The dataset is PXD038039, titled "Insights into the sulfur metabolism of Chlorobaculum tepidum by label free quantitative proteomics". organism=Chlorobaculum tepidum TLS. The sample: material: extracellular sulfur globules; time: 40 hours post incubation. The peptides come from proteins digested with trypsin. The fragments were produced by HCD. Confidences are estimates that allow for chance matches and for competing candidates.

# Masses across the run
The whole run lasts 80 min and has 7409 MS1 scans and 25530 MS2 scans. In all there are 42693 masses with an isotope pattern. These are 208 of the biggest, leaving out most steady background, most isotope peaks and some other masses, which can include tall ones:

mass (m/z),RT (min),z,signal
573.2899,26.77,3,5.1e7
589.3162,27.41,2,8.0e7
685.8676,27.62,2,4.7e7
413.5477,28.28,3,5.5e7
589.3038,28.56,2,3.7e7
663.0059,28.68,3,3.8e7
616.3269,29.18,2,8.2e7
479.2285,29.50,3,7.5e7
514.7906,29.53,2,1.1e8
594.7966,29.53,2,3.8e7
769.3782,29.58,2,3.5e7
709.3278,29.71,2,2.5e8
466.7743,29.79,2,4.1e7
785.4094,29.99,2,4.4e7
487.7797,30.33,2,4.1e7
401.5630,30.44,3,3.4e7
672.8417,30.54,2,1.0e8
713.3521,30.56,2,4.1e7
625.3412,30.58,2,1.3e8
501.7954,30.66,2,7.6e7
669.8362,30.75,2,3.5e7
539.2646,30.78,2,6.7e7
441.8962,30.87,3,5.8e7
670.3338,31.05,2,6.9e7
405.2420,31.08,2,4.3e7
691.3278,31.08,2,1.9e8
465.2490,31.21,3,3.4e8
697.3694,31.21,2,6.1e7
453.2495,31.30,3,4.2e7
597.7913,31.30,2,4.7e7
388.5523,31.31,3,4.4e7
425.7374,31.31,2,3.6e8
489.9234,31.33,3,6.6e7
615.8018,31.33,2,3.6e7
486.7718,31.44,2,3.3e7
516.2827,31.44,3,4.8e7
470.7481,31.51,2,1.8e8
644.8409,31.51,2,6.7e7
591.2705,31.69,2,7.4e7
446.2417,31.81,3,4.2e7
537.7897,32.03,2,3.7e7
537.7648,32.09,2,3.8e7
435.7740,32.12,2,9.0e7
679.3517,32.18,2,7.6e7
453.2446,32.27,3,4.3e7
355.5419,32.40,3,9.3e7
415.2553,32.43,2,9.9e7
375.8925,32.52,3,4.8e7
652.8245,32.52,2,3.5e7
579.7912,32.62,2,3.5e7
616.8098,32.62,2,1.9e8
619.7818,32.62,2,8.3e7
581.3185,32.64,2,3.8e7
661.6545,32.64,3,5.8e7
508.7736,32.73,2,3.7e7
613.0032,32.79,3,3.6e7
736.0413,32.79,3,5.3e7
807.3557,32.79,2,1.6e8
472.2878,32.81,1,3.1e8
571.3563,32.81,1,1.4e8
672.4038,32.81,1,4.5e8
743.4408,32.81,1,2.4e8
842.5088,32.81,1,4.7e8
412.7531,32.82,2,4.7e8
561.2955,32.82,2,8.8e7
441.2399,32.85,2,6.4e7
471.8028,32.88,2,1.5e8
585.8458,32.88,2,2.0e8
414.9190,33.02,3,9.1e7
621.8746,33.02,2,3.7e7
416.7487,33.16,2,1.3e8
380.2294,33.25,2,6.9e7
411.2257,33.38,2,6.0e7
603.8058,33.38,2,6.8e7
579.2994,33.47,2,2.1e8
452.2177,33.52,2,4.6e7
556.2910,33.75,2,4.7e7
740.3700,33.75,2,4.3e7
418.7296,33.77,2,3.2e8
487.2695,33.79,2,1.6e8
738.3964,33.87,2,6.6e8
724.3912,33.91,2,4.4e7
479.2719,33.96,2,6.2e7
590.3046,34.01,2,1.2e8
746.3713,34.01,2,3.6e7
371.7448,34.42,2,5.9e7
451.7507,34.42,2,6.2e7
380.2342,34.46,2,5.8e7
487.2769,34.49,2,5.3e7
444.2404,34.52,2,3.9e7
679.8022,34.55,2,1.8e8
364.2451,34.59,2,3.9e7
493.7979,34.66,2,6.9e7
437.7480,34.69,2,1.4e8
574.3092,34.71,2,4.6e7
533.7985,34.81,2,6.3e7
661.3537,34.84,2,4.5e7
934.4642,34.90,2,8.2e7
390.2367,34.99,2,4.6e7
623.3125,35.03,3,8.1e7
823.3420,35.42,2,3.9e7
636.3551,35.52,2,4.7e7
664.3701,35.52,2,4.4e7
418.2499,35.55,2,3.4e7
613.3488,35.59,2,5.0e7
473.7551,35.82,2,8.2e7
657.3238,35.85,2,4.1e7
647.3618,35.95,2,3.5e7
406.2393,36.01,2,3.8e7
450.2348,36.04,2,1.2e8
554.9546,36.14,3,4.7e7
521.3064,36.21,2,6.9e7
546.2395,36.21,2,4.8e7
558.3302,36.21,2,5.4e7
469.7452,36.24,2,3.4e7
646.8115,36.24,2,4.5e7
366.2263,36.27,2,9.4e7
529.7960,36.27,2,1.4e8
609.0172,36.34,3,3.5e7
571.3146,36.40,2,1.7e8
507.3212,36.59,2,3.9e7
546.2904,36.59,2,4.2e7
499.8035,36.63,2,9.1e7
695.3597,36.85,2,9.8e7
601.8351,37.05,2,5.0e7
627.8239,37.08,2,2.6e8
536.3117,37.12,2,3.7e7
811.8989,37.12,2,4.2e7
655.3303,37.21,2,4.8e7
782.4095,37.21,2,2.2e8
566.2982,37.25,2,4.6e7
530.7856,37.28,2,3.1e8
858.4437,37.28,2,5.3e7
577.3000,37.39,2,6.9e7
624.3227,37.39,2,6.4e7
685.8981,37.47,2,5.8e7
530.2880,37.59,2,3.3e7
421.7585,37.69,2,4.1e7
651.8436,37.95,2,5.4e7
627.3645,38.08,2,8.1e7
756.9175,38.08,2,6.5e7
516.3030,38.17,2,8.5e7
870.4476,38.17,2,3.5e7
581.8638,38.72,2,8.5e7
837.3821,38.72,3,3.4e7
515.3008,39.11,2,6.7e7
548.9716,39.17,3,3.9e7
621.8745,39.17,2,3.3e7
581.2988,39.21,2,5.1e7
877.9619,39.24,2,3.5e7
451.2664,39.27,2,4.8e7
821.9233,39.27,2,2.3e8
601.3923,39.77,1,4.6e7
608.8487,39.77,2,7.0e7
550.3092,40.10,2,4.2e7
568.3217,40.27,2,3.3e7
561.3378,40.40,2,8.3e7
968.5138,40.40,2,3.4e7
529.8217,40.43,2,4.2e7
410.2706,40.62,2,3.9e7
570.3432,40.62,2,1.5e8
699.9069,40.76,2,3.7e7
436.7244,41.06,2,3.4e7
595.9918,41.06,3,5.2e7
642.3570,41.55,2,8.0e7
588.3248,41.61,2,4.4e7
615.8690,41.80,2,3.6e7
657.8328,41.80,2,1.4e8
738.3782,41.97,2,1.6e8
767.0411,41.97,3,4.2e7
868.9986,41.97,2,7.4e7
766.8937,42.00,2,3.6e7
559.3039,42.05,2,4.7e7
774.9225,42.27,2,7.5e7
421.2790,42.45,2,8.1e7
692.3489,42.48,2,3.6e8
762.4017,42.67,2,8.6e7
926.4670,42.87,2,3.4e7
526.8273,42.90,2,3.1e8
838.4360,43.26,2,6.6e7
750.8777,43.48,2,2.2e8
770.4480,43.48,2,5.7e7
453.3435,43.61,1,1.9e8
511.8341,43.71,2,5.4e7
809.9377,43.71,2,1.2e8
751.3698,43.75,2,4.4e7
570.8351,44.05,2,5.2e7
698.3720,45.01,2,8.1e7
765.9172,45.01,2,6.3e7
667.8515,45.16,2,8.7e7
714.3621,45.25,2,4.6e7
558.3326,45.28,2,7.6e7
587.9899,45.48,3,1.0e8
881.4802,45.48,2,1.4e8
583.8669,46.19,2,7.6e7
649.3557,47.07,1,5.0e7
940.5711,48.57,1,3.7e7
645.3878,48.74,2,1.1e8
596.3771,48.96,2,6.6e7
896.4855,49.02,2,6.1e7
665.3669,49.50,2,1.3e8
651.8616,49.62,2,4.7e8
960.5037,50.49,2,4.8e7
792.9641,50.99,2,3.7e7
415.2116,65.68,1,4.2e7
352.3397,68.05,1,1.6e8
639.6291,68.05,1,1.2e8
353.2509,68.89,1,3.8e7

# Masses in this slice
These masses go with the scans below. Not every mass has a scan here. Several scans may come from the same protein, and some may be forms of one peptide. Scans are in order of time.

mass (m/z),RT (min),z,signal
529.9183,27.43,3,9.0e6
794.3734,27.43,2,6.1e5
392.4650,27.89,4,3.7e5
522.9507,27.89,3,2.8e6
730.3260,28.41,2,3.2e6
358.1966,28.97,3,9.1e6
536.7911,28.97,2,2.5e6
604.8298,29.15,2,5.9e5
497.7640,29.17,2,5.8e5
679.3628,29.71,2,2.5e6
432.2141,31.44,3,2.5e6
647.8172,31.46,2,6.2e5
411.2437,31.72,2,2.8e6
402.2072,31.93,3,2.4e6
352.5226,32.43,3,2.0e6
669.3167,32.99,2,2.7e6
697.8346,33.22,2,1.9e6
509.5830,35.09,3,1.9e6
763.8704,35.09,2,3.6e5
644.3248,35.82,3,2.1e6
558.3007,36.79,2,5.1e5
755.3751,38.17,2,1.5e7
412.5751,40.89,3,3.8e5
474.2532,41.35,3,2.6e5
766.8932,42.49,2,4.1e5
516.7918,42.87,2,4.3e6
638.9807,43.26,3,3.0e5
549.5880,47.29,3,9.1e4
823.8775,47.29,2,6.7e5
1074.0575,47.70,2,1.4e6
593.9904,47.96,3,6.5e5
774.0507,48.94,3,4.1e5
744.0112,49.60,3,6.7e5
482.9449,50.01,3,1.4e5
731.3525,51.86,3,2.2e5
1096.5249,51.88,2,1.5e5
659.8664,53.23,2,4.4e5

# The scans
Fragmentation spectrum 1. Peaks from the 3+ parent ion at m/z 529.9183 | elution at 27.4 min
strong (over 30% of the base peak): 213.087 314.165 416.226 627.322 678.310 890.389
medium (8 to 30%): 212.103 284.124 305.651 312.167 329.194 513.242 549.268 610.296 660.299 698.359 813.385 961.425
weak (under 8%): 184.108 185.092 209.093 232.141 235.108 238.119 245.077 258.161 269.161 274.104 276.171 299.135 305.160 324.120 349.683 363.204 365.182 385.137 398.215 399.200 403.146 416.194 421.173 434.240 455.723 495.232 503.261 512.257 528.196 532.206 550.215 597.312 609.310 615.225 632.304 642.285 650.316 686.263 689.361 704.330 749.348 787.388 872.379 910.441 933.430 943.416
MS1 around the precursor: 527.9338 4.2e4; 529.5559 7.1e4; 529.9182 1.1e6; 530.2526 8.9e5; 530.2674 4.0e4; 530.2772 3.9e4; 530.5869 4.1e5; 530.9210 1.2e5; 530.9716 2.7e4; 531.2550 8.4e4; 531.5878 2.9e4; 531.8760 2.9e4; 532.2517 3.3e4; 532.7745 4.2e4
Assigned peaks: 232.141 -> y2 +GR | 329.194 -> y3 +P | 416.226 -> y4 +S | 627.322 -> y6 +PN | 314.165 -> y6++ | 698.359 -> y7 +A | 349.683 -> y7++ | 813.385 -> y8 +D | 910.441 -> y9 +P | 455.723 -> y9++ | 276.171 -> b2 +KF | 363.204 -> b3 +S | 434.240 -> b4 +A | 549.268 -> b5 +D | 678.310 -> b6 +E | 890.389 -> b8 +PD | 961.425 -> b9 +A | 312.167 -> y3-NH3 | 398.215 -> y4-H2O | 399.200 -> y4-NH3 | 512.257 -> y5-H2O | 513.242 -> y5-NH3 | 609.310 -> y6-H2O | 610.296 -> y6-NH3 | 305.160 -> y6-H2O++ | 305.651 -> y6-NH3++ | 258.161 -> b2-H2O | 660.299 -> b6-H2O | 872.379 -> b8-H2O | 943.416 -> b9-H2O | 650.316 -> a6 | 933.430 -> a9 | 184.108 -> internal-PN-CO | 185.092 -> internal-SP | 212.103 -> internal-PN | 213.087 -> internal-PD | 235.108 -> internal-FS | 245.077 -> internal-DE | 274.104 -> internal-SAD | 284.124 -> internal-PDA | 299.135 -> internal-PNS | 403.146 -> internal-SADE | 421.173 -> internal-FSAD
Top hit: KFSADEPDAPNSPGR - 99%

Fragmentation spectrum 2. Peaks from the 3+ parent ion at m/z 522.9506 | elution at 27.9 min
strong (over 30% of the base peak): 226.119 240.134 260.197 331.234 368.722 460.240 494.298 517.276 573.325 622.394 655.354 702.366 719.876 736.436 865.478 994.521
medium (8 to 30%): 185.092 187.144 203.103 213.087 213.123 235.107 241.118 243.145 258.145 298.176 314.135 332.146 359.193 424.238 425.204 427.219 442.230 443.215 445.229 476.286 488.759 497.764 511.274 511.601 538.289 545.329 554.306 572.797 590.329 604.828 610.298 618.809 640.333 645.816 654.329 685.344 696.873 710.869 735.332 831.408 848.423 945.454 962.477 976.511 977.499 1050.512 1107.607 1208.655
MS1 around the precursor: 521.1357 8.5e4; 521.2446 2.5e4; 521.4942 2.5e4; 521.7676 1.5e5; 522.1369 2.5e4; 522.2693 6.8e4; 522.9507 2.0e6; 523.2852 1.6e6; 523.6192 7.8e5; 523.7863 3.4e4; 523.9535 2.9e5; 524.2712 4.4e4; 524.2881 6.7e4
Assigned peaks: 260.197 -> y2 +IK | 331.234 -> y3 +A | 494.298 -> y4 +Y | 622.394 -> y5 +K | 736.436 -> y6 +N | 368.722 -> y6++ | 865.478 -> y7 +E | 994.521 -> y8 +E | 497.764 -> y8++ | 1107.607 -> y9 +I | 554.306 -> y9++ | 1208.655 -> y10 +T | 604.828 -> y10++ | 655.354 -> y11++ +T | 719.876 -> y12++ +E | 258.145 -> b2 +KE | 359.193 -> b3 +T | 460.240 -> b4 +T | 573.325 -> b5 +I | 702.366 -> b6 +E | 831.408 -> b7 +E | 945.454 -> b8 +N | 618.809 -> b10++ +KY | 654.329 -> b11++ +A | 710.869 -> b12++ +I | 476.286 -> y4-H2O | 424.238 -> y7-H2O++ | 976.511 -> y8-H2O | 977.499 -> y8-NH3 | 488.759 -> y8-H2O++ | 240.134 -> b2-H2O | 241.118 -> b2-NH3 | 442.230 -> b4-H2O | 443.215 -> b4-NH3 | 685.344 -> b6-NH3 | 610.298 -> b10-NH3++ | 645.816 -> b11-NH3++ | 545.329 -> a5 | 517.276 -> p-NH3+++ | 185.092 -> internal-TT-H2O | 203.103 -> internal-TT | 235.107 -> internal-YA | 243.145 -> internal-NK | 314.135 -> internal-ETT-H2O | 332.146 -> internal-ETT | 445.229 -> internal-ETTI
Top hit: KETTIEENKYAIK - 99%

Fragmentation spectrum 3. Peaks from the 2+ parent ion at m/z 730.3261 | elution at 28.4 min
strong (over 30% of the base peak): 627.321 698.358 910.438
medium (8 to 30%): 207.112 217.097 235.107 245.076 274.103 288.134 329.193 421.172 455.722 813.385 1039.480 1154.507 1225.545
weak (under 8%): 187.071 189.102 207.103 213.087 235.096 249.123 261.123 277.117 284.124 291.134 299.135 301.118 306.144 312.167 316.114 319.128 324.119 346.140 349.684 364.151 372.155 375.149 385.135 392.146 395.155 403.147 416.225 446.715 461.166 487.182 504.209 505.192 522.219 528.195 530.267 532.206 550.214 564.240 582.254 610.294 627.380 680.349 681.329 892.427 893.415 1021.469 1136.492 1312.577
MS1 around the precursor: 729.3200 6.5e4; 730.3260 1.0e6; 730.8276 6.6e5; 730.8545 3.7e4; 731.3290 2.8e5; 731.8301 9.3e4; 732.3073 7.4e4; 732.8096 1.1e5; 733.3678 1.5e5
Relative to scan 1, the neutral mass is about 128.10 Da lighter. The peaks in common include scan 1's y3, y4, y6, y7, y7++, y8, y9 and y9++. Moved by the same mass: that scan's b3 to 235.107 (b2 here), b4 to 306.144 (b3 here), b5 to 421.172 (b4 here), b6 to 550.214 (b5 here).
Assigned peaks: 329.193 -> y3 +PGR | 416.225 -> y4 +S | 530.267 -> y5 +N | 627.321 -> y6 +P | 698.358 -> y7 +A | 349.684 -> y7++ | 813.385 -> y8 +D | 910.438 -> y9 +P | 455.722 -> y9++ | 1039.480 -> y10 +E | 1154.507 -> y11 +D | 1225.545 -> y12 +A | 1312.577 -> y13 +S | 235.107 -> b2 +FS | 306.144 -> b3 +A | 421.172 -> b4 +D | 550.214 -> b5 +E | 312.167 -> y3-NH3 | 610.294 -> y6-NH3 | 680.349 -> y7-H2O | 681.329 -> y7-NH3 | 892.427 -> y9-H2O | 893.415 -> y9-NH3 | 446.715 -> y9-H2O++ | 1021.469 -> y10-H2O | 1136.492 -> y11-H2O | 217.097 -> b2-H2O | 288.134 -> b3-H2O | 532.206 -> b5-H2O | 207.112 -> a2 | 522.219 -> a5 | 187.071 -> internal-AD | 213.087 -> internal-PD | 245.076 -> internal-DE | 274.103 -> internal-SAD | 284.124 -> internal-PDA | 299.135 -> internal-PNS | 316.114 -> internal-ADE | 403.147 -> internal-SADE | 582.254 -> internal-PDAPNS
Top hit: FSADEPDAPNSPGR - 99%

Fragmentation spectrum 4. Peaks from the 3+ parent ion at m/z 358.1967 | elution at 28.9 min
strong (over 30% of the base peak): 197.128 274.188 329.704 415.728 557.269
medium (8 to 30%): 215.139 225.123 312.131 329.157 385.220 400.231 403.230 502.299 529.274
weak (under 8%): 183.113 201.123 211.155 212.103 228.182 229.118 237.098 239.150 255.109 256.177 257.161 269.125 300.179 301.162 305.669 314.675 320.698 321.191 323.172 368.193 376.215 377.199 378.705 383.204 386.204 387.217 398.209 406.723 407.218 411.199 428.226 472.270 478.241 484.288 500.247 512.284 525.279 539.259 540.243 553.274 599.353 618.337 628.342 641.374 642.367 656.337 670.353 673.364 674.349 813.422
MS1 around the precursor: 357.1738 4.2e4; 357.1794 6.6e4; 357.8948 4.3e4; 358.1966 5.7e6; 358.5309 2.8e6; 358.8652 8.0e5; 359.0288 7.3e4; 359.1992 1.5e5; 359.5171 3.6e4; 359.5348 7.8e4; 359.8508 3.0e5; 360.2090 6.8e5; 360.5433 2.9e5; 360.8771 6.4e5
Assigned peaks: 274.188 -> y2 +VR | 403.230 -> y3 +E | 502.299 -> y4 +V | 329.704 -> y5++ +R | 387.217 -> y6++ +D | 415.728 -> y7++ +G | 472.270 -> y8++ +L | 670.353 -> b6 | 256.177 -> y2-H2O | 257.161 -> y2-NH3 | 385.220 -> y3-H2O | 386.204 -> y3-NH3 | 484.288 -> y4-H2O | 641.374 -> y5-NH3 | 320.698 -> y5-H2O++ | 321.191 -> y5-NH3++ | 378.705 -> y6-NH3++ | 813.422 -> y7-NH3 | 406.723 -> y7-H2O++ | 407.218 -> y7-NH3++ | 225.123 -> b2-H2O | 553.274 -> b5-H2O | 215.139 -> a2 | 201.123 -> internal-VE-CO | 229.118 -> internal-VE | 329.157 -> internal-GDR | 428.226 -> internal-GDRV | 500.247 -> internal-DRVE
Top hit: ELGDRVEVR - 99%

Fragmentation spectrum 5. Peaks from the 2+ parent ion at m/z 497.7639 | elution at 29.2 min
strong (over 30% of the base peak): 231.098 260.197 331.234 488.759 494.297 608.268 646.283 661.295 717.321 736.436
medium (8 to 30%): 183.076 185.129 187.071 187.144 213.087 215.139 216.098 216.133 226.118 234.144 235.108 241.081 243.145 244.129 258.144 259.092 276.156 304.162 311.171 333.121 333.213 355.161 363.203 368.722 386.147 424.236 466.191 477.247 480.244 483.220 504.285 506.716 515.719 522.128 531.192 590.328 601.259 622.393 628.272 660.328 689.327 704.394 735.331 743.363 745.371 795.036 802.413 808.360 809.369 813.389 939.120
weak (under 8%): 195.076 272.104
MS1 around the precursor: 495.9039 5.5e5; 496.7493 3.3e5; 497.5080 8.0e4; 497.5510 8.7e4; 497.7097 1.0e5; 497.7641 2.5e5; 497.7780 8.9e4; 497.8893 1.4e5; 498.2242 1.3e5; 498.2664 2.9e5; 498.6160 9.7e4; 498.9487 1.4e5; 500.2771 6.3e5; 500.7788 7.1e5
Relative to scan 2, the neutral mass is about 572.32 Da lighter. Recurring here: that scan's y2, y3, y4, y5, y6 and y6++. Moved by the same mass: that scan's b7 to 259.092 (b2 here).
Assigned peaks: 260.197 -> y2 +IK | 331.234 -> y3 +A | 494.297 -> y4 +Y | 622.393 -> y5 +K | 736.436 -> y6 +N | 368.722 -> y6++ | 259.092 -> b2 +EE | 735.331 -> b6 | 424.236 -> y7-H2O++ | 241.081 -> b2-H2O | 483.220 -> b4-H2O | 646.283 -> b5-H2O | 717.321 -> b6-H2O | 231.098 -> a2 | 488.759 -> p-H2O++ | 185.129 -> internal-AI | 235.108 -> internal-YA | 243.145 -> internal-NK | 363.203 -> internal-KYA | 477.247 -> internal-NKYA
Top hit: EENKYAIK - 99%

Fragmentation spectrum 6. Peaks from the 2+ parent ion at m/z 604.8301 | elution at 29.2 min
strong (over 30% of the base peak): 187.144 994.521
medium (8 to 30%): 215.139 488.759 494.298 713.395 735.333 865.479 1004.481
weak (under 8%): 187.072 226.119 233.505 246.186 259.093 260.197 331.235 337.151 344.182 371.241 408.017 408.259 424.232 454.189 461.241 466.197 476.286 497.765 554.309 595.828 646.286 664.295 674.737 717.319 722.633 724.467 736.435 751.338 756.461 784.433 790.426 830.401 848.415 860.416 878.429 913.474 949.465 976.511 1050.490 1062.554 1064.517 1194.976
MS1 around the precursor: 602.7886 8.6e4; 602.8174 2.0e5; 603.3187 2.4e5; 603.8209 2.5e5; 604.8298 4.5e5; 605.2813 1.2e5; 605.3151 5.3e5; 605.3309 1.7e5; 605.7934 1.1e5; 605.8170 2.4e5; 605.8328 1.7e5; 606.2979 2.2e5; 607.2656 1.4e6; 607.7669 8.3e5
Compared with scan 5, the neutral mass is about 214.13 Da heavier. The two peak together, so the shorter may have broken off the longer in the ion source. The peaks in common include scan 5's y2, y3, y4 and y6. Shifted by that mass: scan 5's b6 to 949.465 (b8 here).
Assigned peaks: 260.197 -> y2 +IK | 331.235 -> y3 +A | 494.298 -> y4 +Y | 736.435 -> y6 +NK | 865.479 -> y7 +E | 994.521 -> y8 +E | 497.765 -> y8++ | 554.309 -> y9++ +I | 215.139 -> b2 +TI | 344.182 -> b3 +E | 878.429 -> b7 | 949.465 -> b8 +A | 1062.554 -> b9 +I | 476.286 -> y4-H2O | 976.511 -> y8-H2O | 488.759 -> y8-H2O++ | 860.416 -> b7-H2O | 187.144 -> a2 | 595.828 -> p-H2O++ | 259.093 -> internal-EE
Top hit: TIEENKYAIK - 99%

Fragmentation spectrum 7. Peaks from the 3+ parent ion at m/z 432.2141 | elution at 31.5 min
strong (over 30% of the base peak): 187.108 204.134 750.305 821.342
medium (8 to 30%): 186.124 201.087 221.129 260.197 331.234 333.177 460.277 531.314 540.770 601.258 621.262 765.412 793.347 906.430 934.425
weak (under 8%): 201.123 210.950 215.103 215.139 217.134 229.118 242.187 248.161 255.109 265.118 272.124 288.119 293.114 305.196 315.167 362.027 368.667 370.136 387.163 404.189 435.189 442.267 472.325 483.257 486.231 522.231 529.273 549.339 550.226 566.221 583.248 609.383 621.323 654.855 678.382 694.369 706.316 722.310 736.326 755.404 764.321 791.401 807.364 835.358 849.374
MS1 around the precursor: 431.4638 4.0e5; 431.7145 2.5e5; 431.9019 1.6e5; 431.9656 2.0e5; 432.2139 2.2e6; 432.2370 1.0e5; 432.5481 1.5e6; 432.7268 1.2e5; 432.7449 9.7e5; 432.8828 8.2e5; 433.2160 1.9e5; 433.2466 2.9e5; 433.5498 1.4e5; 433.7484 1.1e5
Assigned peaks: 260.197 -> y2 +LK | 331.234 -> y3 +A | 460.277 -> y4 +E | 531.314 -> y5 +A | 483.257 -> y8++ +RDY | 540.770 -> y9++ +D | 215.103 -> b2 +DV | 486.231 -> b4 +DR | 601.258 -> b5 +D | 764.321 -> b6 +Y | 835.358 -> b7 +A | 242.187 -> y2-H2O | 442.267 -> y4-H2O | 791.401 -> y7-H2O | 583.248 -> b5-H2O | 187.108 -> a2 | 736.326 -> a6 | 807.364 -> a7 | 201.087 -> internal-AE | 272.124 -> internal-AEA | 387.163 -> internal-DRD | 435.189 -> internal-YAEA | 550.226 -> internal-DRDY
Top hit: DVDRDYAEALK - 99%

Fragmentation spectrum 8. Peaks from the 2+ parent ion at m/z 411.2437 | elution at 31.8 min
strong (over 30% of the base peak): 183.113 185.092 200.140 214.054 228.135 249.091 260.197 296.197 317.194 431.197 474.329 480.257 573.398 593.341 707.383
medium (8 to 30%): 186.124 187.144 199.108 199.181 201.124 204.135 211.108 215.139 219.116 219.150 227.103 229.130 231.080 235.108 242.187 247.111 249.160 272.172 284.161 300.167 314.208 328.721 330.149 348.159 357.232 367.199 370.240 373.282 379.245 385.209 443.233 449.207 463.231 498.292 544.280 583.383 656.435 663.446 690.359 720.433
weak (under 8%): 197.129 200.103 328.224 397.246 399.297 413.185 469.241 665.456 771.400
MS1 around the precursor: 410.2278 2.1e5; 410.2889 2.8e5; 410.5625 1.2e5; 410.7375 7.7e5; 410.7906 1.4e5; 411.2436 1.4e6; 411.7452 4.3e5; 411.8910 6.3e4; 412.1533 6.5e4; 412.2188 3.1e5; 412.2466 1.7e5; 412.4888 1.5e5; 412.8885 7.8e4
Assigned peaks: 260.197 -> y2 +IK | 373.282 -> y3 +I | 474.329 -> y4 +T | 573.398 -> y5 +V | 720.433 -> y6 +M(ox) | 249.091 -> b2 +TM(ox) | 348.159 -> b3 +V | 449.207 -> b4 +T | 242.187 -> y2-H2O | 656.435 -> y6-CH4SO | 185.092 -> b2-CH4SO | 231.080 -> b2-H2O | 284.161 -> b3-CH4SO | 330.149 -> b3-H2O | 385.209 -> b4-CH4SO | 431.197 -> b4-H2O | 498.292 -> b5-CH4SO | 544.280 -> b5-H2O | 379.245 -> p-CH4SO++ | 296.197 -> internal-VTI-H2O | 314.208 -> internal-VTI | 328.224 -> internal-TII
Top hit: TM(ox)VTIIK - 99%

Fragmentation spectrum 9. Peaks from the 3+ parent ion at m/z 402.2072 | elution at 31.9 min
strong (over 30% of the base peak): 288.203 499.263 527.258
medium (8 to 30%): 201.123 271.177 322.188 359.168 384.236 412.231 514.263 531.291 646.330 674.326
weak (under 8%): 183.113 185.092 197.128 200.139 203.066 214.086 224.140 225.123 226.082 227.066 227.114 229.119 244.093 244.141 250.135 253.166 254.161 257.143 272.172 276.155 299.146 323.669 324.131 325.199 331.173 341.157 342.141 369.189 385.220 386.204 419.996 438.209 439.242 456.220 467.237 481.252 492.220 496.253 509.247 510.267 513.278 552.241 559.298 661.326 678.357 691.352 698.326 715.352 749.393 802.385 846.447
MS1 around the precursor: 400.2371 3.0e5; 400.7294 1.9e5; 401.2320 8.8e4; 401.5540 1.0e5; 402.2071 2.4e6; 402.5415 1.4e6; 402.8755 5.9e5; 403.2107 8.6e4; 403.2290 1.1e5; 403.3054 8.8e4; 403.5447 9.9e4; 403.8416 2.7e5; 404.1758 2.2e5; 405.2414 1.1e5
Assigned peaks: 288.203 -> y2 +LR | 531.291 -> y4 +QD | 678.357 -> y5 +F | 749.393 -> y6 +A | 846.447 -> y7 +P | 203.066 -> b2 +DS | 359.168 -> b3 +R | 456.220 -> b4 +P | 527.258 -> b5 +A | 674.326 -> b6 +F | 802.385 -> b7 +Q | 271.177 -> y2-NH3 | 385.220 -> y3-H2O | 386.204 -> y3-NH3 | 513.278 -> y4-H2O | 514.263 -> y4-NH3 | 257.143 -> y4-H2O++ | 661.326 -> y5-NH3 | 341.157 -> b3-H2O | 342.141 -> b3-NH3 | 438.209 -> b4-H2O | 509.247 -> b5-H2O | 331.173 -> a3 | 499.263 -> a5 | 646.330 -> a6 | 201.123 -> internal-DL-CO | 229.119 -> internal-DL | 244.093 -> internal-QD | 244.141 -> internal-SR | 254.161 -> internal-RP | 325.199 -> internal-RPA | 412.231 -> internal-SRPA
Top hit: DSRPAFQDLR - 99%

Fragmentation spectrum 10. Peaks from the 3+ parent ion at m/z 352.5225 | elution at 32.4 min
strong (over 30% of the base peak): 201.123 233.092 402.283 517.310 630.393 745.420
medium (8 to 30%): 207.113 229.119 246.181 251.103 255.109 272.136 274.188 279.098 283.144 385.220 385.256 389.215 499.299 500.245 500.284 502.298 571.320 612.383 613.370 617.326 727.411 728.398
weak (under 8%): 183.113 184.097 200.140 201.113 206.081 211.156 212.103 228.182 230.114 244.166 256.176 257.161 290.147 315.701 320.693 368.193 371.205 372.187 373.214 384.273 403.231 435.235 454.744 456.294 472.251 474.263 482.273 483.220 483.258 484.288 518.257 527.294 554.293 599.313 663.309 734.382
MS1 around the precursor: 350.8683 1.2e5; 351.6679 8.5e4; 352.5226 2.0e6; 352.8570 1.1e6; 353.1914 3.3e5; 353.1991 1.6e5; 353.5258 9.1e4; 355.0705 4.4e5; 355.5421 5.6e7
Assigned peaks: 246.181 -> y2 +VK | 402.283 -> y3 +R | 517.310 -> y4 +D | 630.393 -> y5 +I | 315.701 -> y5++ | 745.420 -> y6 +D | 373.214 -> y6++ | 454.744 -> y7++ +Y | 384.273 -> y3-H2O | 385.256 -> y3-NH3 | 499.299 -> y4-H2O | 500.284 -> y4-NH3 | 612.383 -> y5-H2O | 613.370 -> y5-NH3 | 727.411 -> y6-H2O | 728.398 -> y6-NH3 | 283.144 -> a2 | 201.123 -> internal-DI-CO | 228.182 -> internal-RV-CO | 229.119 -> internal-DI | 251.103 -> internal-YD-CO | 256.176 -> internal-RV | 272.136 -> internal-DR | 279.098 -> internal-YD | 371.205 -> internal-DRV | 385.220 -> internal-IDR | 484.288 -> internal-IDRV | 500.245 -> internal-DIDR
Top hit: FYDIDRVK - 99%

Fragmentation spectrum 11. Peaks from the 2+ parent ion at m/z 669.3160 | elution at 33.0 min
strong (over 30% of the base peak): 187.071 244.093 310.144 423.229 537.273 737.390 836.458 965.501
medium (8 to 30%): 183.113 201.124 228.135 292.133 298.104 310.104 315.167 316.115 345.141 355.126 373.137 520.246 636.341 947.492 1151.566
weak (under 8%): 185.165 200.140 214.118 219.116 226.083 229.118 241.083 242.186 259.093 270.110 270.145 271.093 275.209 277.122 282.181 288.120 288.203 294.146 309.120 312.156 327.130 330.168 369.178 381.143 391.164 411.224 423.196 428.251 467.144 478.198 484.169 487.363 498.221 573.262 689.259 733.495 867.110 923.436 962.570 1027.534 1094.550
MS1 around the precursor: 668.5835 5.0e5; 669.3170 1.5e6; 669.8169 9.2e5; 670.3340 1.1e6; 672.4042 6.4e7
Assigned peaks: 310.144 -> y2 +M(diox)K | 423.229 -> y3 +L | 537.273 -> y4 +N | 636.341 -> y5 +V | 737.390 -> y6 +T | 836.458 -> y7 +V | 965.501 -> y8 +E | 1094.550 -> y9 +E | 1151.566 -> y10 +G | 187.071 -> b2 +GE | 244.093 -> b3 +G | 373.137 -> b4 +E | 292.133 -> y2-H2O | 520.246 -> y4-NH3 | 947.492 -> y8-H2O | 226.083 -> b3-H2O | 355.126 -> b4-H2O | 484.169 -> b5-H2O | 345.141 -> a4 | 183.113 -> internal-VT-H2O | 200.140 -> internal-NL-CO | 201.124 -> internal-VT | 214.118 -> internal-VN | 228.135 -> internal-NL | 229.118 -> internal-EV | 241.083 -> internal-EE-H2O | 259.093 -> internal-EE | 277.122 -> internal-LM(diox) | 298.104 -> internal-EGE-H2O | 312.156 -> internal-EVT-H2O | 315.167 -> internal-TVN | 316.115 -> internal-EGE | 330.168 -> internal-EVT | 391.164 -> internal-NLM(diox) | 428.251 -> internal-TVNL
Top hit: GEGEEVTVNLM(diox)K - 90%

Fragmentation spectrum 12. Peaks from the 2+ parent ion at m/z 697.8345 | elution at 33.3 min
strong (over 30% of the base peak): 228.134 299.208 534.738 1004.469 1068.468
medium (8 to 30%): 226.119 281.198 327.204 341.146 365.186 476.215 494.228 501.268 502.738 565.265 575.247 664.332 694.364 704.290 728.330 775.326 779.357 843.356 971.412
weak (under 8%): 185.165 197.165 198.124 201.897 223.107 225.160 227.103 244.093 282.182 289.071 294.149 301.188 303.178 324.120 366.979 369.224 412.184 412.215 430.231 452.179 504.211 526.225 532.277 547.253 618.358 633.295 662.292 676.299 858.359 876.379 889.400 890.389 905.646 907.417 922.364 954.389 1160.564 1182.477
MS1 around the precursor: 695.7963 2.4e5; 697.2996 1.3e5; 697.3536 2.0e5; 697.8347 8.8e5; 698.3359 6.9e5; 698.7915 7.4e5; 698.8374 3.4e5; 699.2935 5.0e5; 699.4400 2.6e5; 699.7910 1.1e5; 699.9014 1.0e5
Assigned peaks: 294.149 -> y2 +M(ox)K | 365.186 -> y3 +A | 494.228 -> y4 +E | 565.265 -> y5 +A | 728.330 -> y6 +Y | 843.356 -> y7 +D | 971.412 -> y8 +Q | 1068.468 -> y9 +P | 534.738 -> y9++ | 228.134 -> b3 +GLG | 327.204 -> b4 +V | 301.188 -> y3-CH4SO | 430.231 -> y4-CH4SO | 476.215 -> y4-H2O | 501.268 -> y5-CH4SO | 547.253 -> y5-H2O | 664.332 -> y6-CH4SO | 779.357 -> y7-CH4SO | 907.417 -> y8-CH4SO | 954.389 -> y8-NH3 | 1004.469 -> y9-CH4SO | 502.738 -> y9-CH4SO++ | 526.225 -> y9-NH3++ | 1160.564 -> y11-CH4SO | 299.208 -> a4 | 198.124 -> internal-PQ-CO | 226.119 -> internal-PQ | 244.093 -> internal-QD | 341.146 -> internal-PQD | 504.211 -> internal-PQDY | 575.247 -> internal-PQDYA | 704.290 -> internal-PQDYAE
Top hit: GLGVPQDYAEAM(ox)K - 99%

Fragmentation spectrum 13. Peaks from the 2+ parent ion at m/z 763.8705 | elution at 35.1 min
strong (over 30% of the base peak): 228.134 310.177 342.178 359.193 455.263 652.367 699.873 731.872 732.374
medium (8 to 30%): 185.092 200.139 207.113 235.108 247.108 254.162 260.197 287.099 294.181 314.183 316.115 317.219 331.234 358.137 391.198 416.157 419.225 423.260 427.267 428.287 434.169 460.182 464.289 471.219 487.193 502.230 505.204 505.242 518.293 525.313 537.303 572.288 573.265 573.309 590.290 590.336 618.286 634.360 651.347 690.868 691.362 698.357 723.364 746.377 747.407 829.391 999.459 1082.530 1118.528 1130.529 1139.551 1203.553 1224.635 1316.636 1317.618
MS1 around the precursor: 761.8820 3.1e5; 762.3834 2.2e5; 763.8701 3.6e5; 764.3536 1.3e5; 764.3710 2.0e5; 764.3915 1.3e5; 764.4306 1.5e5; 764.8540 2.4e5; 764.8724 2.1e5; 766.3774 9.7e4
Assigned peaks: 260.197 -> y2 +LK | 317.219 -> y3 +G | 464.289 -> y4 +F | 698.357 -> y6 +M(ox)S | 254.162 -> b2 +RP | 829.391 -> b7 | 634.360 -> y6-CH4SO | 999.459 -> b9-CH4SO | 1203.553 -> b11-CH4SO | 1316.636 -> b12-CH4SO | 731.872 -> p-CH4SO++ | 732.374 -> p-CH4SO++ 13C
Top hit: RPEM(ox)IADM(ox)SFGLK - 90%

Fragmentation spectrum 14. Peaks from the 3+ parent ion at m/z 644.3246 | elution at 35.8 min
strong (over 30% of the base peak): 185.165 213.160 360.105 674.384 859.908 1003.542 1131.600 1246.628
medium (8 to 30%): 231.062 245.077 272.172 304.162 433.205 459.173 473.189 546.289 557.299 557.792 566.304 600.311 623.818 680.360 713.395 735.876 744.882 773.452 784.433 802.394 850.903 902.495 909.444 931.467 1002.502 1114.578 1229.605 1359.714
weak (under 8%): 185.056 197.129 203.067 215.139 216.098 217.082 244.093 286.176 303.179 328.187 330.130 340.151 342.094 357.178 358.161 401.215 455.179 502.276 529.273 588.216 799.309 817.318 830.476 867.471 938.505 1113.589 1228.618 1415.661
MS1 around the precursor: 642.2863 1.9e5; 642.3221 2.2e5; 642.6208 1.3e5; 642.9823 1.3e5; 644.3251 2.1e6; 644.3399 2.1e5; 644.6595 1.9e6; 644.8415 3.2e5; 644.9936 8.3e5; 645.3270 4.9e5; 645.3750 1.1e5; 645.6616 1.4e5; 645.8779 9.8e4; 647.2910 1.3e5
Assigned peaks: 304.162 -> y2 +ER | 433.205 -> y3 +E | 546.289 -> y4 +L | 674.384 -> y5 +K | 773.452 -> y6 +V | 902.495 -> y7 +E | 1003.542 -> y8 +T | 502.276 -> y8++ | 1131.600 -> y9 +Q | 566.304 -> y9++ | 1246.628 -> y10 +D | 623.818 -> y10++ | 1359.714 -> y11 +I | 680.360 -> y11++ | 744.882 -> y12++ +E | 802.394 -> y13++ +D | 859.908 -> y14++ +D | 909.444 -> y15++ +V | 213.160 -> b2 +IV | 328.187 -> b3 +D | 1113.589 -> y9-H2O | 1114.578 -> y9-NH3 | 557.299 -> y9-H2O++ | 557.792 -> y9-NH3++ | 1228.618 -> y10-H2O | 1229.605 -> y10-NH3 | 735.876 -> y12-H2O++ | 850.903 -> y14-H2O++ | 185.165 -> a2 | 203.067 -> internal-DD-CO | 216.098 -> internal-DQ-CO | 217.082 -> internal-DE-CO | 231.062 -> internal-DD | 244.093 -> internal-DQ | 245.077 -> internal-DE | 330.130 -> internal-VDD | 340.151 -> internal-DEI-H2O | 342.094 -> internal-DDE-H2O | 357.178 -> internal-IDQ | 358.161 -> internal-DEI | 360.105 -> internal-DDE | 459.173 -> internal-VDDE | 473.189 -> internal-DDEI
Top hit: IVDDEIDQTEVKLEER - 99%
Likely co-fragmented peptide: TALAM(ox)ALAQEPR (2+), giving 272.172 -> y2 | 286.176 -> b3 | 401.215 -> y3 | 529.273 -> y4 | 600.311 -> y5 | 713.395 -> y6 | 784.433 -> y7 | 931.467 -> y8 | 1002.502 -> y9

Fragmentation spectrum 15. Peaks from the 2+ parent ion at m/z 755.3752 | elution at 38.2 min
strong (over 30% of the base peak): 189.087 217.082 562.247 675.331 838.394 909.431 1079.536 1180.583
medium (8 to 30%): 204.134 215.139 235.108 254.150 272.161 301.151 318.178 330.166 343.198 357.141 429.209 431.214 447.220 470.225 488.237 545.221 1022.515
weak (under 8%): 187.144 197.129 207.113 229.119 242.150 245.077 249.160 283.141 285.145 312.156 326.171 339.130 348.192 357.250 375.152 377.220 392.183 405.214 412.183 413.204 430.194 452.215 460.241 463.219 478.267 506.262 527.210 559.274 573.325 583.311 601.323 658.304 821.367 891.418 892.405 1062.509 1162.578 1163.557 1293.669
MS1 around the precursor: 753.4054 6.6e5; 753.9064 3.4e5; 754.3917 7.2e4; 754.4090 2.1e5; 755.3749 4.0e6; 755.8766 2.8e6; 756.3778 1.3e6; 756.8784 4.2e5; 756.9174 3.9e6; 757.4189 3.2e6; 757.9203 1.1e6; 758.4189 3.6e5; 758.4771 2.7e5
Assigned peaks: 204.134 -> y2 +GK | 318.178 -> y3 +N | 447.220 -> y4 +E | 562.247 -> y5 +D | 675.331 -> y6 +I | 838.394 -> y7 +Y | 909.431 -> y8 +A | 1022.515 -> y9 +I | 1079.536 -> y10 +G | 1180.583 -> y11 +T | 1293.669 -> y12 +I | 217.082 -> b2 +SE | 330.166 -> b3 +I | 431.214 -> b4 +T | 488.237 -> b5 +G | 601.323 -> b6 +I | 301.151 -> y3-NH3 | 429.209 -> y4-H2O | 430.194 -> y4-NH3 | 545.221 -> y5-NH3 | 658.304 -> y6-NH3 | 821.367 -> y7-NH3 | 891.418 -> y8-H2O | 892.405 -> y8-NH3 | 1062.509 -> y10-NH3 | 1162.578 -> y11-H2O | 1163.557 -> y11-NH3 | 312.156 -> b3-H2O | 413.204 -> b4-H2O | 470.225 -> b5-H2O | 583.311 -> b6-H2O | 189.087 -> a2 | 460.241 -> a5 | 573.325 -> a6 | 187.144 -> internal-IT-CO | 197.129 -> internal-IT-H2O | 207.113 -> internal-AY-CO | 215.139 -> internal-IT | 229.119 -> internal-ID | 235.108 -> internal-AY | 242.150 -> internal-GIA | 245.077 -> internal-DE | 254.150 -> internal-ITG-H2O | 272.161 -> internal-ITG | 343.198 -> internal-TGIA | 348.192 -> internal-IAY | 392.183 -> internal-YID | 405.214 -> internal-GIAY | 463.219 -> internal-AYID
Top hit: SEITGIAYIDENGK - 99%

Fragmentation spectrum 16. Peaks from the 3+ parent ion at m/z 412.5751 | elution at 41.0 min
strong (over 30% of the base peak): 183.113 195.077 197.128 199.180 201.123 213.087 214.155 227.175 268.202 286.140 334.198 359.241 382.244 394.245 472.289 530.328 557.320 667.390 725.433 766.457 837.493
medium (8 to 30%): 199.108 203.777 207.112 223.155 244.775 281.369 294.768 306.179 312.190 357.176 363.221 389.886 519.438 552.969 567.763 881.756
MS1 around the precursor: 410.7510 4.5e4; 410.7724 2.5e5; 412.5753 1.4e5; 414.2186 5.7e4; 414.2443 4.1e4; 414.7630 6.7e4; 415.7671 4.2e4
Assigned peaks: 530.328 -> y4 | 667.390 -> y5 +H | 334.198 -> y5++ | 766.457 -> y6 +V | 837.493 -> y7 +A | 286.140 -> b3 +IGD | 357.176 -> internal-GDLA
Top hit: IGDLAVHIIER - 99%

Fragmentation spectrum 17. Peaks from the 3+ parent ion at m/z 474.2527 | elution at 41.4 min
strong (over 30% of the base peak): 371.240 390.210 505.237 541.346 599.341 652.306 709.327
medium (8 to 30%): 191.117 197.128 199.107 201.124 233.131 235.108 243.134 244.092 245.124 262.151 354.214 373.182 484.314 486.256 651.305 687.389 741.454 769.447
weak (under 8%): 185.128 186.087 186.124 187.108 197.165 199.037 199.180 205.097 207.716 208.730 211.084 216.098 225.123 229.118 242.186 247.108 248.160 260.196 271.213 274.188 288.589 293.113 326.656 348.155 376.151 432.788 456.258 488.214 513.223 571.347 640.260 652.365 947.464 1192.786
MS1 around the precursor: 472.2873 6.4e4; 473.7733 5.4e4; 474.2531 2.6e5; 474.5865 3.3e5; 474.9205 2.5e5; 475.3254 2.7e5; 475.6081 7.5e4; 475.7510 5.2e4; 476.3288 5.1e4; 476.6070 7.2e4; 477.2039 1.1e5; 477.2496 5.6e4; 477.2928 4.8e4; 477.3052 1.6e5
Assigned peaks: 262.151 -> y2 +SR | 390.210 -> y3 +Q | 505.237 -> y4 +D | 652.306 -> y5 +F | 326.656 -> y5++ | 709.327 -> y6 +G | 242.186 -> b2 +KI | 484.314 -> b4 +EI | 599.341 -> b5 +D | 769.447 -> b7 +LG | 245.124 -> y2-NH3 | 373.182 -> y3-NH3 | 488.214 -> y4-NH3 | 571.347 -> a5 | 741.454 -> a7 | 201.124 -> internal-ID-CO | 205.097 -> internal-GF | 216.098 -> internal-QS | 225.123 -> internal-IE-H2O | 229.118 -> internal-ID | 243.134 -> internal-IE | 244.092 -> internal-DQ
Top hit: KIEIDLGFDQSR - 99%

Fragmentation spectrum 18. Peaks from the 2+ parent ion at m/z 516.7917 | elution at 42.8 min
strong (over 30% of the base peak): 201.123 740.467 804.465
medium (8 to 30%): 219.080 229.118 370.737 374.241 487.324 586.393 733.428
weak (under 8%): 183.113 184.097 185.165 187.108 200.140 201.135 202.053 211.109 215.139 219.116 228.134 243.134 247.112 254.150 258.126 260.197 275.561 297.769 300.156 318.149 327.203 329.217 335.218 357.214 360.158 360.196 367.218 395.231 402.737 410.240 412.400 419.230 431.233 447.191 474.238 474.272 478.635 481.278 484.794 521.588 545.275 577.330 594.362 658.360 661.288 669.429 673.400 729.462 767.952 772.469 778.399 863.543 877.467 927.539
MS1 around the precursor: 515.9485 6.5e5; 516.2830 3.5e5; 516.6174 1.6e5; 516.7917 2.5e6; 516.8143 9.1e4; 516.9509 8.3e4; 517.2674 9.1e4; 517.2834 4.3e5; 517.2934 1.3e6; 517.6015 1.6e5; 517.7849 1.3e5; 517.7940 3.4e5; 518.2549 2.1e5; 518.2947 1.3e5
Assigned peaks: 260.197 -> y2 +IK | 374.241 -> y3 +N | 487.324 -> y4 +L | 586.393 -> y5 +V | 733.428 -> y6 +M(ox) | 367.218 -> y6++ | 804.465 -> y7 +A | 402.737 -> y7++ | 229.118 -> b2 +DI | 300.156 -> b3 +A | 447.191 -> b4 +M(ox) | 357.214 -> y3-NH3 | 669.429 -> y6-CH4SO | 335.218 -> y6-CH4SO++ | 740.467 -> y7-CH4SO | 370.737 -> y7-CH4SO++ | 211.109 -> b2-H2O | 201.123 -> a2 | 484.794 -> p-CH4SO++ | 200.140 -> internal-LN-CO | 219.080 -> internal-AM(ox) | 219.116 -> internal-M(ox)V-CO | 228.134 -> internal-LN | 247.112 -> internal-M(ox)V | 318.149 -> internal-AM(ox)V | 327.203 -> internal-VLN | 360.196 -> internal-M(ox)VL | 431.233 -> internal-IAM(ox)V | 474.238 -> internal-M(ox)VLN
Top hit: DIAM(ox)VLNIK - 99%

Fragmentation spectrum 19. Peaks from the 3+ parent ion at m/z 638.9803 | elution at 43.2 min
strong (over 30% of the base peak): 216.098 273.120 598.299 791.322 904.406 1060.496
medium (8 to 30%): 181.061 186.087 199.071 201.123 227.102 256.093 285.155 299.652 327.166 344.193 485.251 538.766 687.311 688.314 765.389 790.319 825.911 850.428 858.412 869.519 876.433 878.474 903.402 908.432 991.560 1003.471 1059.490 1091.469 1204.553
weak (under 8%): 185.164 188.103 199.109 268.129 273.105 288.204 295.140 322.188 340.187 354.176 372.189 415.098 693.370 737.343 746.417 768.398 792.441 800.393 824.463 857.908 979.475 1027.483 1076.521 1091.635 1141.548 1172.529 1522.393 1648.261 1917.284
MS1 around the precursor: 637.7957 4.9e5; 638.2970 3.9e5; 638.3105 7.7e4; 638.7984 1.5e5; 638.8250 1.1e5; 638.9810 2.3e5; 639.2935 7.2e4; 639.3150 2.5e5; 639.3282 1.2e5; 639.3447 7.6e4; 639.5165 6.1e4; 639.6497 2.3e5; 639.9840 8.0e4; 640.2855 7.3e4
Assigned peaks: 485.251 -> y3 +FYR | 598.299 -> y4 +P(ox) | 299.652 -> y4++ | 824.463 -> y6 +LL | 800.393 -> y12++ | 857.908 -> y13++ +D | 908.432 -> y14++ +T | 201.123 -> b2 +VT | 1091.469 -> b9 | 1204.553 -> b10 +L | 768.398 -> y12-CH4SO++ | 825.911 -> y13-CH4SO++ | 876.433 -> y14-CH4SO++ | 858.412 -> y13++ 13C
Top hit: VTDIM(ox)RDEDLLP(ox)FYR - 75%

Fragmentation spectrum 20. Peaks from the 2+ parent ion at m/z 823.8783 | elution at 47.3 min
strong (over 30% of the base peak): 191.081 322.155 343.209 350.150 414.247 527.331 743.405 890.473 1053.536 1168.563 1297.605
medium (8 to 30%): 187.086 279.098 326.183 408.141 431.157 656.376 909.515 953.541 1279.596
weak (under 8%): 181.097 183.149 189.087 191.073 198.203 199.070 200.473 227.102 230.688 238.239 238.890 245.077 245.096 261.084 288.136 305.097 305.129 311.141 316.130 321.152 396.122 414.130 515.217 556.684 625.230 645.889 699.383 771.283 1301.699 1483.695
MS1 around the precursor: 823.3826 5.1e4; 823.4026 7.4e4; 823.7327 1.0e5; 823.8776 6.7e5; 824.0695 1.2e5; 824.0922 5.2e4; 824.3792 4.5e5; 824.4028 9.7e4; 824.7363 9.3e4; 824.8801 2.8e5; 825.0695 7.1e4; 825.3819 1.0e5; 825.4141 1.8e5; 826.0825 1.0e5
Assigned peaks: 343.209 -> y3 +PAR | 414.247 -> y4 +A | 527.331 -> y5 +L | 656.376 -> y6 +E | 743.405 -> y7 +S | 890.473 -> y8 +F | 1053.536 -> y9 +Y | 1168.563 -> y10 +D | 1297.605 -> y11 +E | 1483.695 -> y12 +W | 350.150 -> b2 +YW | 326.183 -> y3-NH3 | 1279.596 -> y11-H2O | 322.155 -> a2 | 245.077 -> internal-ED | 279.098 -> internal-DY | 288.136 -> internal-WE-CO | 311.141 -> internal-YF | 316.130 -> internal-WE | 408.141 -> internal-EDY | 431.157 -> internal-WED
Top hit: YWEDYFSELAPAR - 99%

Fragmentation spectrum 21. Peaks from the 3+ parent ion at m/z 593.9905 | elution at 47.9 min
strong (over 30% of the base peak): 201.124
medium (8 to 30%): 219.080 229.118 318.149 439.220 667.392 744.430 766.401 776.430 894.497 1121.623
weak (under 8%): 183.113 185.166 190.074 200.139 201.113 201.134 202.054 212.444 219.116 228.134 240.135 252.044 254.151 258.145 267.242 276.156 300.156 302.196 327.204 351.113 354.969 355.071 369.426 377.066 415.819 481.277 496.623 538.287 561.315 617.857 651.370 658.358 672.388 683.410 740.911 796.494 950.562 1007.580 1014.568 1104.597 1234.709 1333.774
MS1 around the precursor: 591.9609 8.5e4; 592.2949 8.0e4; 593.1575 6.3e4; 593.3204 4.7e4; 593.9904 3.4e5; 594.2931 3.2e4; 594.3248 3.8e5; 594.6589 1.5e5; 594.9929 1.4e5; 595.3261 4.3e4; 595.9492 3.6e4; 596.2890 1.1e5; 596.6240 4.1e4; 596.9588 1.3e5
Against scan 18, this peptide measures about 747.38 Da heavier. Recurring here: scan 18's b2 and b3. Moved by the same mass, divided by the ion's charge: scan 18's y2 to 1007.580 (y8 here), y3 to 1121.623 (y9 here), y4 to 1234.709 (y10 here), y5 to 1333.774 (y11 here), y6++ to 740.911 (y12++ here).
Assigned peaks: 276.156 -> y2 +EK | 439.220 -> y3 +Y | 538.287 -> y4 +V | 651.370 -> y5 +L | 766.401 -> y6 +D | 894.497 -> y7 +K | 1007.580 -> y8 +I | 1121.623 -> y9 +N | 561.315 -> y9++ | 1234.709 -> y10 +L | 617.857 -> y10++ | 1333.774 -> y11 +V | 667.392 -> y11++ | 740.911 -> y12++ +M(ox) | 776.430 -> y13++ +A | 229.118 -> b2 +DI | 300.156 -> b3 +A | 1014.568 -> b9 | 258.145 -> y2-H2O | 1104.597 -> y9-NH3 | 744.430 -> y13-CH4SO++ | 201.124 -> a2 | 200.139 -> internal-LN-CO | 219.080 -> internal-AM(ox) | 228.134 -> internal-LN | 318.149 -> internal-AM(ox)V | 327.204 -> internal-VLN
Top hit: DIAM(ox)VLNIKDLVYEK - 99%

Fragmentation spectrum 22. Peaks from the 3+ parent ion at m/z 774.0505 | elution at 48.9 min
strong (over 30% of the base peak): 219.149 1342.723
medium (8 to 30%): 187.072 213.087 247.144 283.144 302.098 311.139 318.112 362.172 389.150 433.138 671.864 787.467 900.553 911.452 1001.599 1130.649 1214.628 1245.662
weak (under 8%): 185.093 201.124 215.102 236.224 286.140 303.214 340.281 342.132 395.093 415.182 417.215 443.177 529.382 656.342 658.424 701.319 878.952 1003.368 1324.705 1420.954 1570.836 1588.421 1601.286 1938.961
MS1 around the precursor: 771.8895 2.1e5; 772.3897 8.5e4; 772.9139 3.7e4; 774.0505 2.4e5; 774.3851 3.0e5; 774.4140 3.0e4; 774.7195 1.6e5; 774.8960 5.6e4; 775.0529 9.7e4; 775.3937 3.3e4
Assigned peaks: 303.214 -> y2 +RK | 529.382 -> y4 +II | 658.424 -> y5 +E | 787.467 -> y6 +E | 900.553 -> y7 +I | 1001.599 -> y8 +T | 1130.649 -> y9 +E | 1245.662 -> y10 +D | 1342.723 -> y11 +P | 671.864 -> y11++ | 1570.836 -> y13 +DL | 878.952 -> y15++ +AD | 247.144 -> b2 +FV | 362.172 -> b3 +D | 1324.705 -> y11-H2O | 219.149 -> a2 | 185.093 -> internal-PD-CO | 187.072 -> internal-DA | 213.087 -> internal-PD | 215.102 -> internal-VD | 286.140 -> internal-VDA | 302.098 -> internal-ADD | 318.112 -> internal-DAM | 342.132 -> internal-PDE | 389.150 -> internal-DAMA | 415.182 -> internal-ADDL | 433.138 -> internal-MADD | 443.177 -> internal-PDET
Top hit: FVDAMADDLPDETIEEIIRK - 99%

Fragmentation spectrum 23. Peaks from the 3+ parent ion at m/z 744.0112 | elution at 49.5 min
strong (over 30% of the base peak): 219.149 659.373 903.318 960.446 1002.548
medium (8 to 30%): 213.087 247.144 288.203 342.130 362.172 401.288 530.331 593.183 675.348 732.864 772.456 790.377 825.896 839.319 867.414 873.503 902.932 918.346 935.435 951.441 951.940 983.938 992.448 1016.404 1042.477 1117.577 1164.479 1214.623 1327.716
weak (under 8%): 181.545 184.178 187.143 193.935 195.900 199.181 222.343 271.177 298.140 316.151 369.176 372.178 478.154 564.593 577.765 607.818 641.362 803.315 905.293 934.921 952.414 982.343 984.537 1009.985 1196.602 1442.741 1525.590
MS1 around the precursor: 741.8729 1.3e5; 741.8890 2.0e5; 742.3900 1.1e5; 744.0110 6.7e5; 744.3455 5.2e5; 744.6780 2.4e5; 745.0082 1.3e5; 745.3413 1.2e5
Assigned peaks: 288.203 -> y2 +IR | 401.288 -> y3 +I | 530.331 -> y4 +E | 659.373 -> y5 +E | 772.456 -> y6 +I | 873.503 -> y7 +T | 1002.548 -> y8 +E | 1117.577 -> y9 +D | 1214.623 -> y10 +P | 607.818 -> y10++ | 1327.716 -> y11 +L | 732.864 -> y12++ +D(na) | 790.377 -> y13++ +D | 825.896 -> y14++ +A | 992.448 -> y17++ +DAM(ox) | 247.144 -> b2 +FV | 362.172 -> b3 +D | 903.318 -> b8 | 1016.404 -> b9 +L | 271.177 -> y2-NH3 | 641.362 -> y5-H2O | 984.537 -> y8-H2O | 960.446 -> y17-CH4SO++ | 983.938 -> y17-NH3++ | 839.319 -> b8-CH4SO | 1164.479 -> b11-CH4SO | 219.149 -> a2 | 213.087 -> internal-PD | 342.130 -> internal-PDE | 372.178 -> internal-IEE
Top hit: FVDAM(ox)ADDLPDETIEEIIR + a sodium ion in place of a proton (+21.982 Da) (site open) - 90%

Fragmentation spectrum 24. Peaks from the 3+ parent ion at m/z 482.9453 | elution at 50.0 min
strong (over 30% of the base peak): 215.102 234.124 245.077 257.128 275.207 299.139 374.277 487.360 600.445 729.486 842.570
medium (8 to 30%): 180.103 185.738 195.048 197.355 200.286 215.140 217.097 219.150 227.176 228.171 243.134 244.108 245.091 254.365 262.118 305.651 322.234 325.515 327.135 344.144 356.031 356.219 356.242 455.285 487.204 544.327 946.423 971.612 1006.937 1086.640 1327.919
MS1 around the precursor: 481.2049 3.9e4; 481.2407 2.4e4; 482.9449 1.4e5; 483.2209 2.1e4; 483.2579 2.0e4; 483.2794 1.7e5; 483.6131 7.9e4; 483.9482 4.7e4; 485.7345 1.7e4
Assigned peaks: 275.207 -> y2 +KK | 374.277 -> y3 +V | 487.360 -> y4 +L | 600.445 -> y5 +I | 729.486 -> y6 +E | 842.570 -> y7 +I | 971.612 -> y8 +E | 1086.640 -> y9 +D | 262.118 -> b2 +NF | 356.242 -> y6-H2O++ | 244.108 -> b2-H2O | 245.091 -> b2-NH3 | 234.124 -> a2 | 215.102 -> internal-VD | 215.140 -> internal-EI-CO | 227.176 -> internal-IL | 228.171 -> internal-VK | 243.134 -> internal-EI | 245.077 -> internal-DE | 344.144 -> internal-VDE | 356.219 -> internal-IEI | 455.285 -> internal-EILV | 487.204 -> internal-DEIE
Top hit: NFVDEIEILVKK - 99%

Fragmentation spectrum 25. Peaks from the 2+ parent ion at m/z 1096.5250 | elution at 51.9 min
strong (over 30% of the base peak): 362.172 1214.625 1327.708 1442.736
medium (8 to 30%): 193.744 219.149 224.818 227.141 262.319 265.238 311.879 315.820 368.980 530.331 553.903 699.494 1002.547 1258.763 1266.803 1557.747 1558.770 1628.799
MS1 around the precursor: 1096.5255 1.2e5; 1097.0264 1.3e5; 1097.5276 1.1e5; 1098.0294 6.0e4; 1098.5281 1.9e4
Against scan 22, the neutral mass is about 128.09 Da lighter. The peaks in common include scan 22's b3. Shifted by that mass: scan 22's y5 to 530.331 (y4 here), y9 to 1002.547 (y8 here), y11 to 1214.625 (y10 here), y13 to 1442.736 (y12 here).
Assigned peaks: 530.331 -> y4 | 1002.547 -> y8 | 1214.625 -> y10 +PD | 1327.708 -> y11 +L | 1442.736 -> y12 +D | 1628.799 -> y14 +AD | 362.172 -> b3 +FVD | 219.149 -> a2
Top hit: FVDAMADDLPDETIEEIIR - 90%

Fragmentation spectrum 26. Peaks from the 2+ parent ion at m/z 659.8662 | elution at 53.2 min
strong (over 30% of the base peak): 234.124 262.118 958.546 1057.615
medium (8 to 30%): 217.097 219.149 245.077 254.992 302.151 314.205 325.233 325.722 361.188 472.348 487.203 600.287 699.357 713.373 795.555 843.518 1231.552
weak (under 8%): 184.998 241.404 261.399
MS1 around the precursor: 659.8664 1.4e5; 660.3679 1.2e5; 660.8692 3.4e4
Relative to scan 24, this peptide measures about 128.10 Da lighter. Recurring here: scan 24's b2. Moved by the same mass: that scan's y5 to 472.348 (y4 here), y8 to 843.518 (y7 here), y9 to 958.546 (y8 here).
Assigned peaks: 472.348 -> y4 | 843.518 -> y7 +EIE | 958.546 -> y8 +D | 1057.615 -> y9 +V | 262.118 -> b2 +NF | 361.188 -> b3 +V | 234.124 -> a2 | 245.077 -> internal-DE | 487.203 -> internal-DEIE
Top hit: NFVDEIEILVK - 90%

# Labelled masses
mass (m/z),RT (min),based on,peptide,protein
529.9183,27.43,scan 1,KFSADEPDAPNSPGR,Uncharacterized protein (Q8KCK2)
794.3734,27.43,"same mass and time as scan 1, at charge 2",KFSADEPDAPNSPGR,Uncharacterized protein (Q8KCK2)
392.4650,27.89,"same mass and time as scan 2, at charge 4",KETTIEENKYAIK,bchE
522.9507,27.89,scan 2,KETTIEENKYAIK,bchE
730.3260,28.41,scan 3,FSADEPDAPNSPGR,Uncharacterized protein (Q8KCK2)
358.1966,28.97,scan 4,ELGDRVEVR,bchE
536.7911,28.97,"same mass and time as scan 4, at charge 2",ELGDRVEVR,bchE
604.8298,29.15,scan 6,TIEENKYAIK,bchE
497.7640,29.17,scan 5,EENKYAIK,bchE
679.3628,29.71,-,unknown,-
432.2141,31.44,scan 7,DVDRDYAEALK,Sel1 repeat family protein (Q8KDT6)
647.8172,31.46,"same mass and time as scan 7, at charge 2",DVDRDYAEALK,Sel1 repeat family protein (Q8KDT6)
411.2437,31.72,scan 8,TM(ox)VTIIK,phoU
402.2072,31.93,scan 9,DSRPAFQDLR,Uncharacterized protein (Q8KCK2)
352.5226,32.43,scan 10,FYDIDRVK,bchE
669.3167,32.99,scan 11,GEGEEVTVNLM(diox)K,bchE
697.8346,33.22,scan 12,GLGVPQDYAEAM(ox)K,Sel1 repeat family protein (Q8KDT6)
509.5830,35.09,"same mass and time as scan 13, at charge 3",RPEM(ox)IADM(ox)SFGLK,bchE
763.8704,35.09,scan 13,RPEM(ox)IADM(ox)SFGLK,bchE
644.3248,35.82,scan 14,IVDDEIDQTEVKLEER,phoU
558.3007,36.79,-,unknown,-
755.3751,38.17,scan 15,SEITGIAYIDENGK,bchE
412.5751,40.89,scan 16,IGDLAVHIIER,phoU
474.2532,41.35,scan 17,KIEIDLGFDQSR,bchE
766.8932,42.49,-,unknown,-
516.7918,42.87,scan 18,DIAM(ox)VLNIK,"Transcriptional regulator, MerR family (Q8KCC3)"
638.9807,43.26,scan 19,VTDIM(ox)RDEDLLP(ox)FYR (uncertain),"bchE, if the peptide is right"
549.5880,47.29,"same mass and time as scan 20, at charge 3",YWEDYFSELAPAR,"Transcriptional regulator, MerR family (Q8KCC3)"
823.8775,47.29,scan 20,YWEDYFSELAPAR,"Transcriptional regulator, MerR family (Q8KCC3)"
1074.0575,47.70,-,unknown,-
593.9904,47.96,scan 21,DIAM(ox)VLNIKDLVYEK,"Transcriptional regulator, MerR family (Q8KCC3)"
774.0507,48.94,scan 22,FVDAMADDLPDETIEEIIRK,bchE
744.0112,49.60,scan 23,"FVDAM(ox)ADDLPDETIEEIIR plus a sodium ion in place of a proton (+21.982 Da), site not determined",bchE
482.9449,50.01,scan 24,NFVDEIEILVKK,bchE
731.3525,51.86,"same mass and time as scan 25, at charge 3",FVDAMADDLPDETIEEIIR,bchE
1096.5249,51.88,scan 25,FVDAMADDLPDETIEEIIR,bchE
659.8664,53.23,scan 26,NFVDEIEILVK,bchE

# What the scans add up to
- Scans 1, 3 and 9: 3 peptides of Uncharacterized protein (CT1413, Q8KCK2). These scans cover residues 17-31 and 39-48 of its 90 residues.
- Scans 2, 4, 5, 6, 10, 11, 13, 15, 17, 22, 23, 24, 25 and 26: 13 peptides of Magnesium-protoporphyrin IX monomethyl ester oxidative cyclase, 66 kDa subunit (bchE, H2VFK1). These scans cover residues 43-62, 123-134, 146-159, 228-239, 319-331, 387-395, 465-472, 477-488 and 502-514 of its 546 residues. Scan 19 may belong here too.
- Scans 7 and 12: 2 peptides of Sel1 repeat family protein (CT0958, Q8KDT6). These scans cover residues 62-72 and 96-108 of its 248 residues.
- Scans 8, 14 and 16: 3 peptides of Phosphate-specific transport system accessory protein PhoU (phoU, Q8KDZ4). These scans cover residues 48-63, 80-86 and 94-104 of its 228 residues.
- Scans 18, 20 and 21: 3 peptides of Transcriptional regulator, MerR family (CT1500, Q8KCC3). These scans cover residues 28-40 and 52-66 of its 134 residues.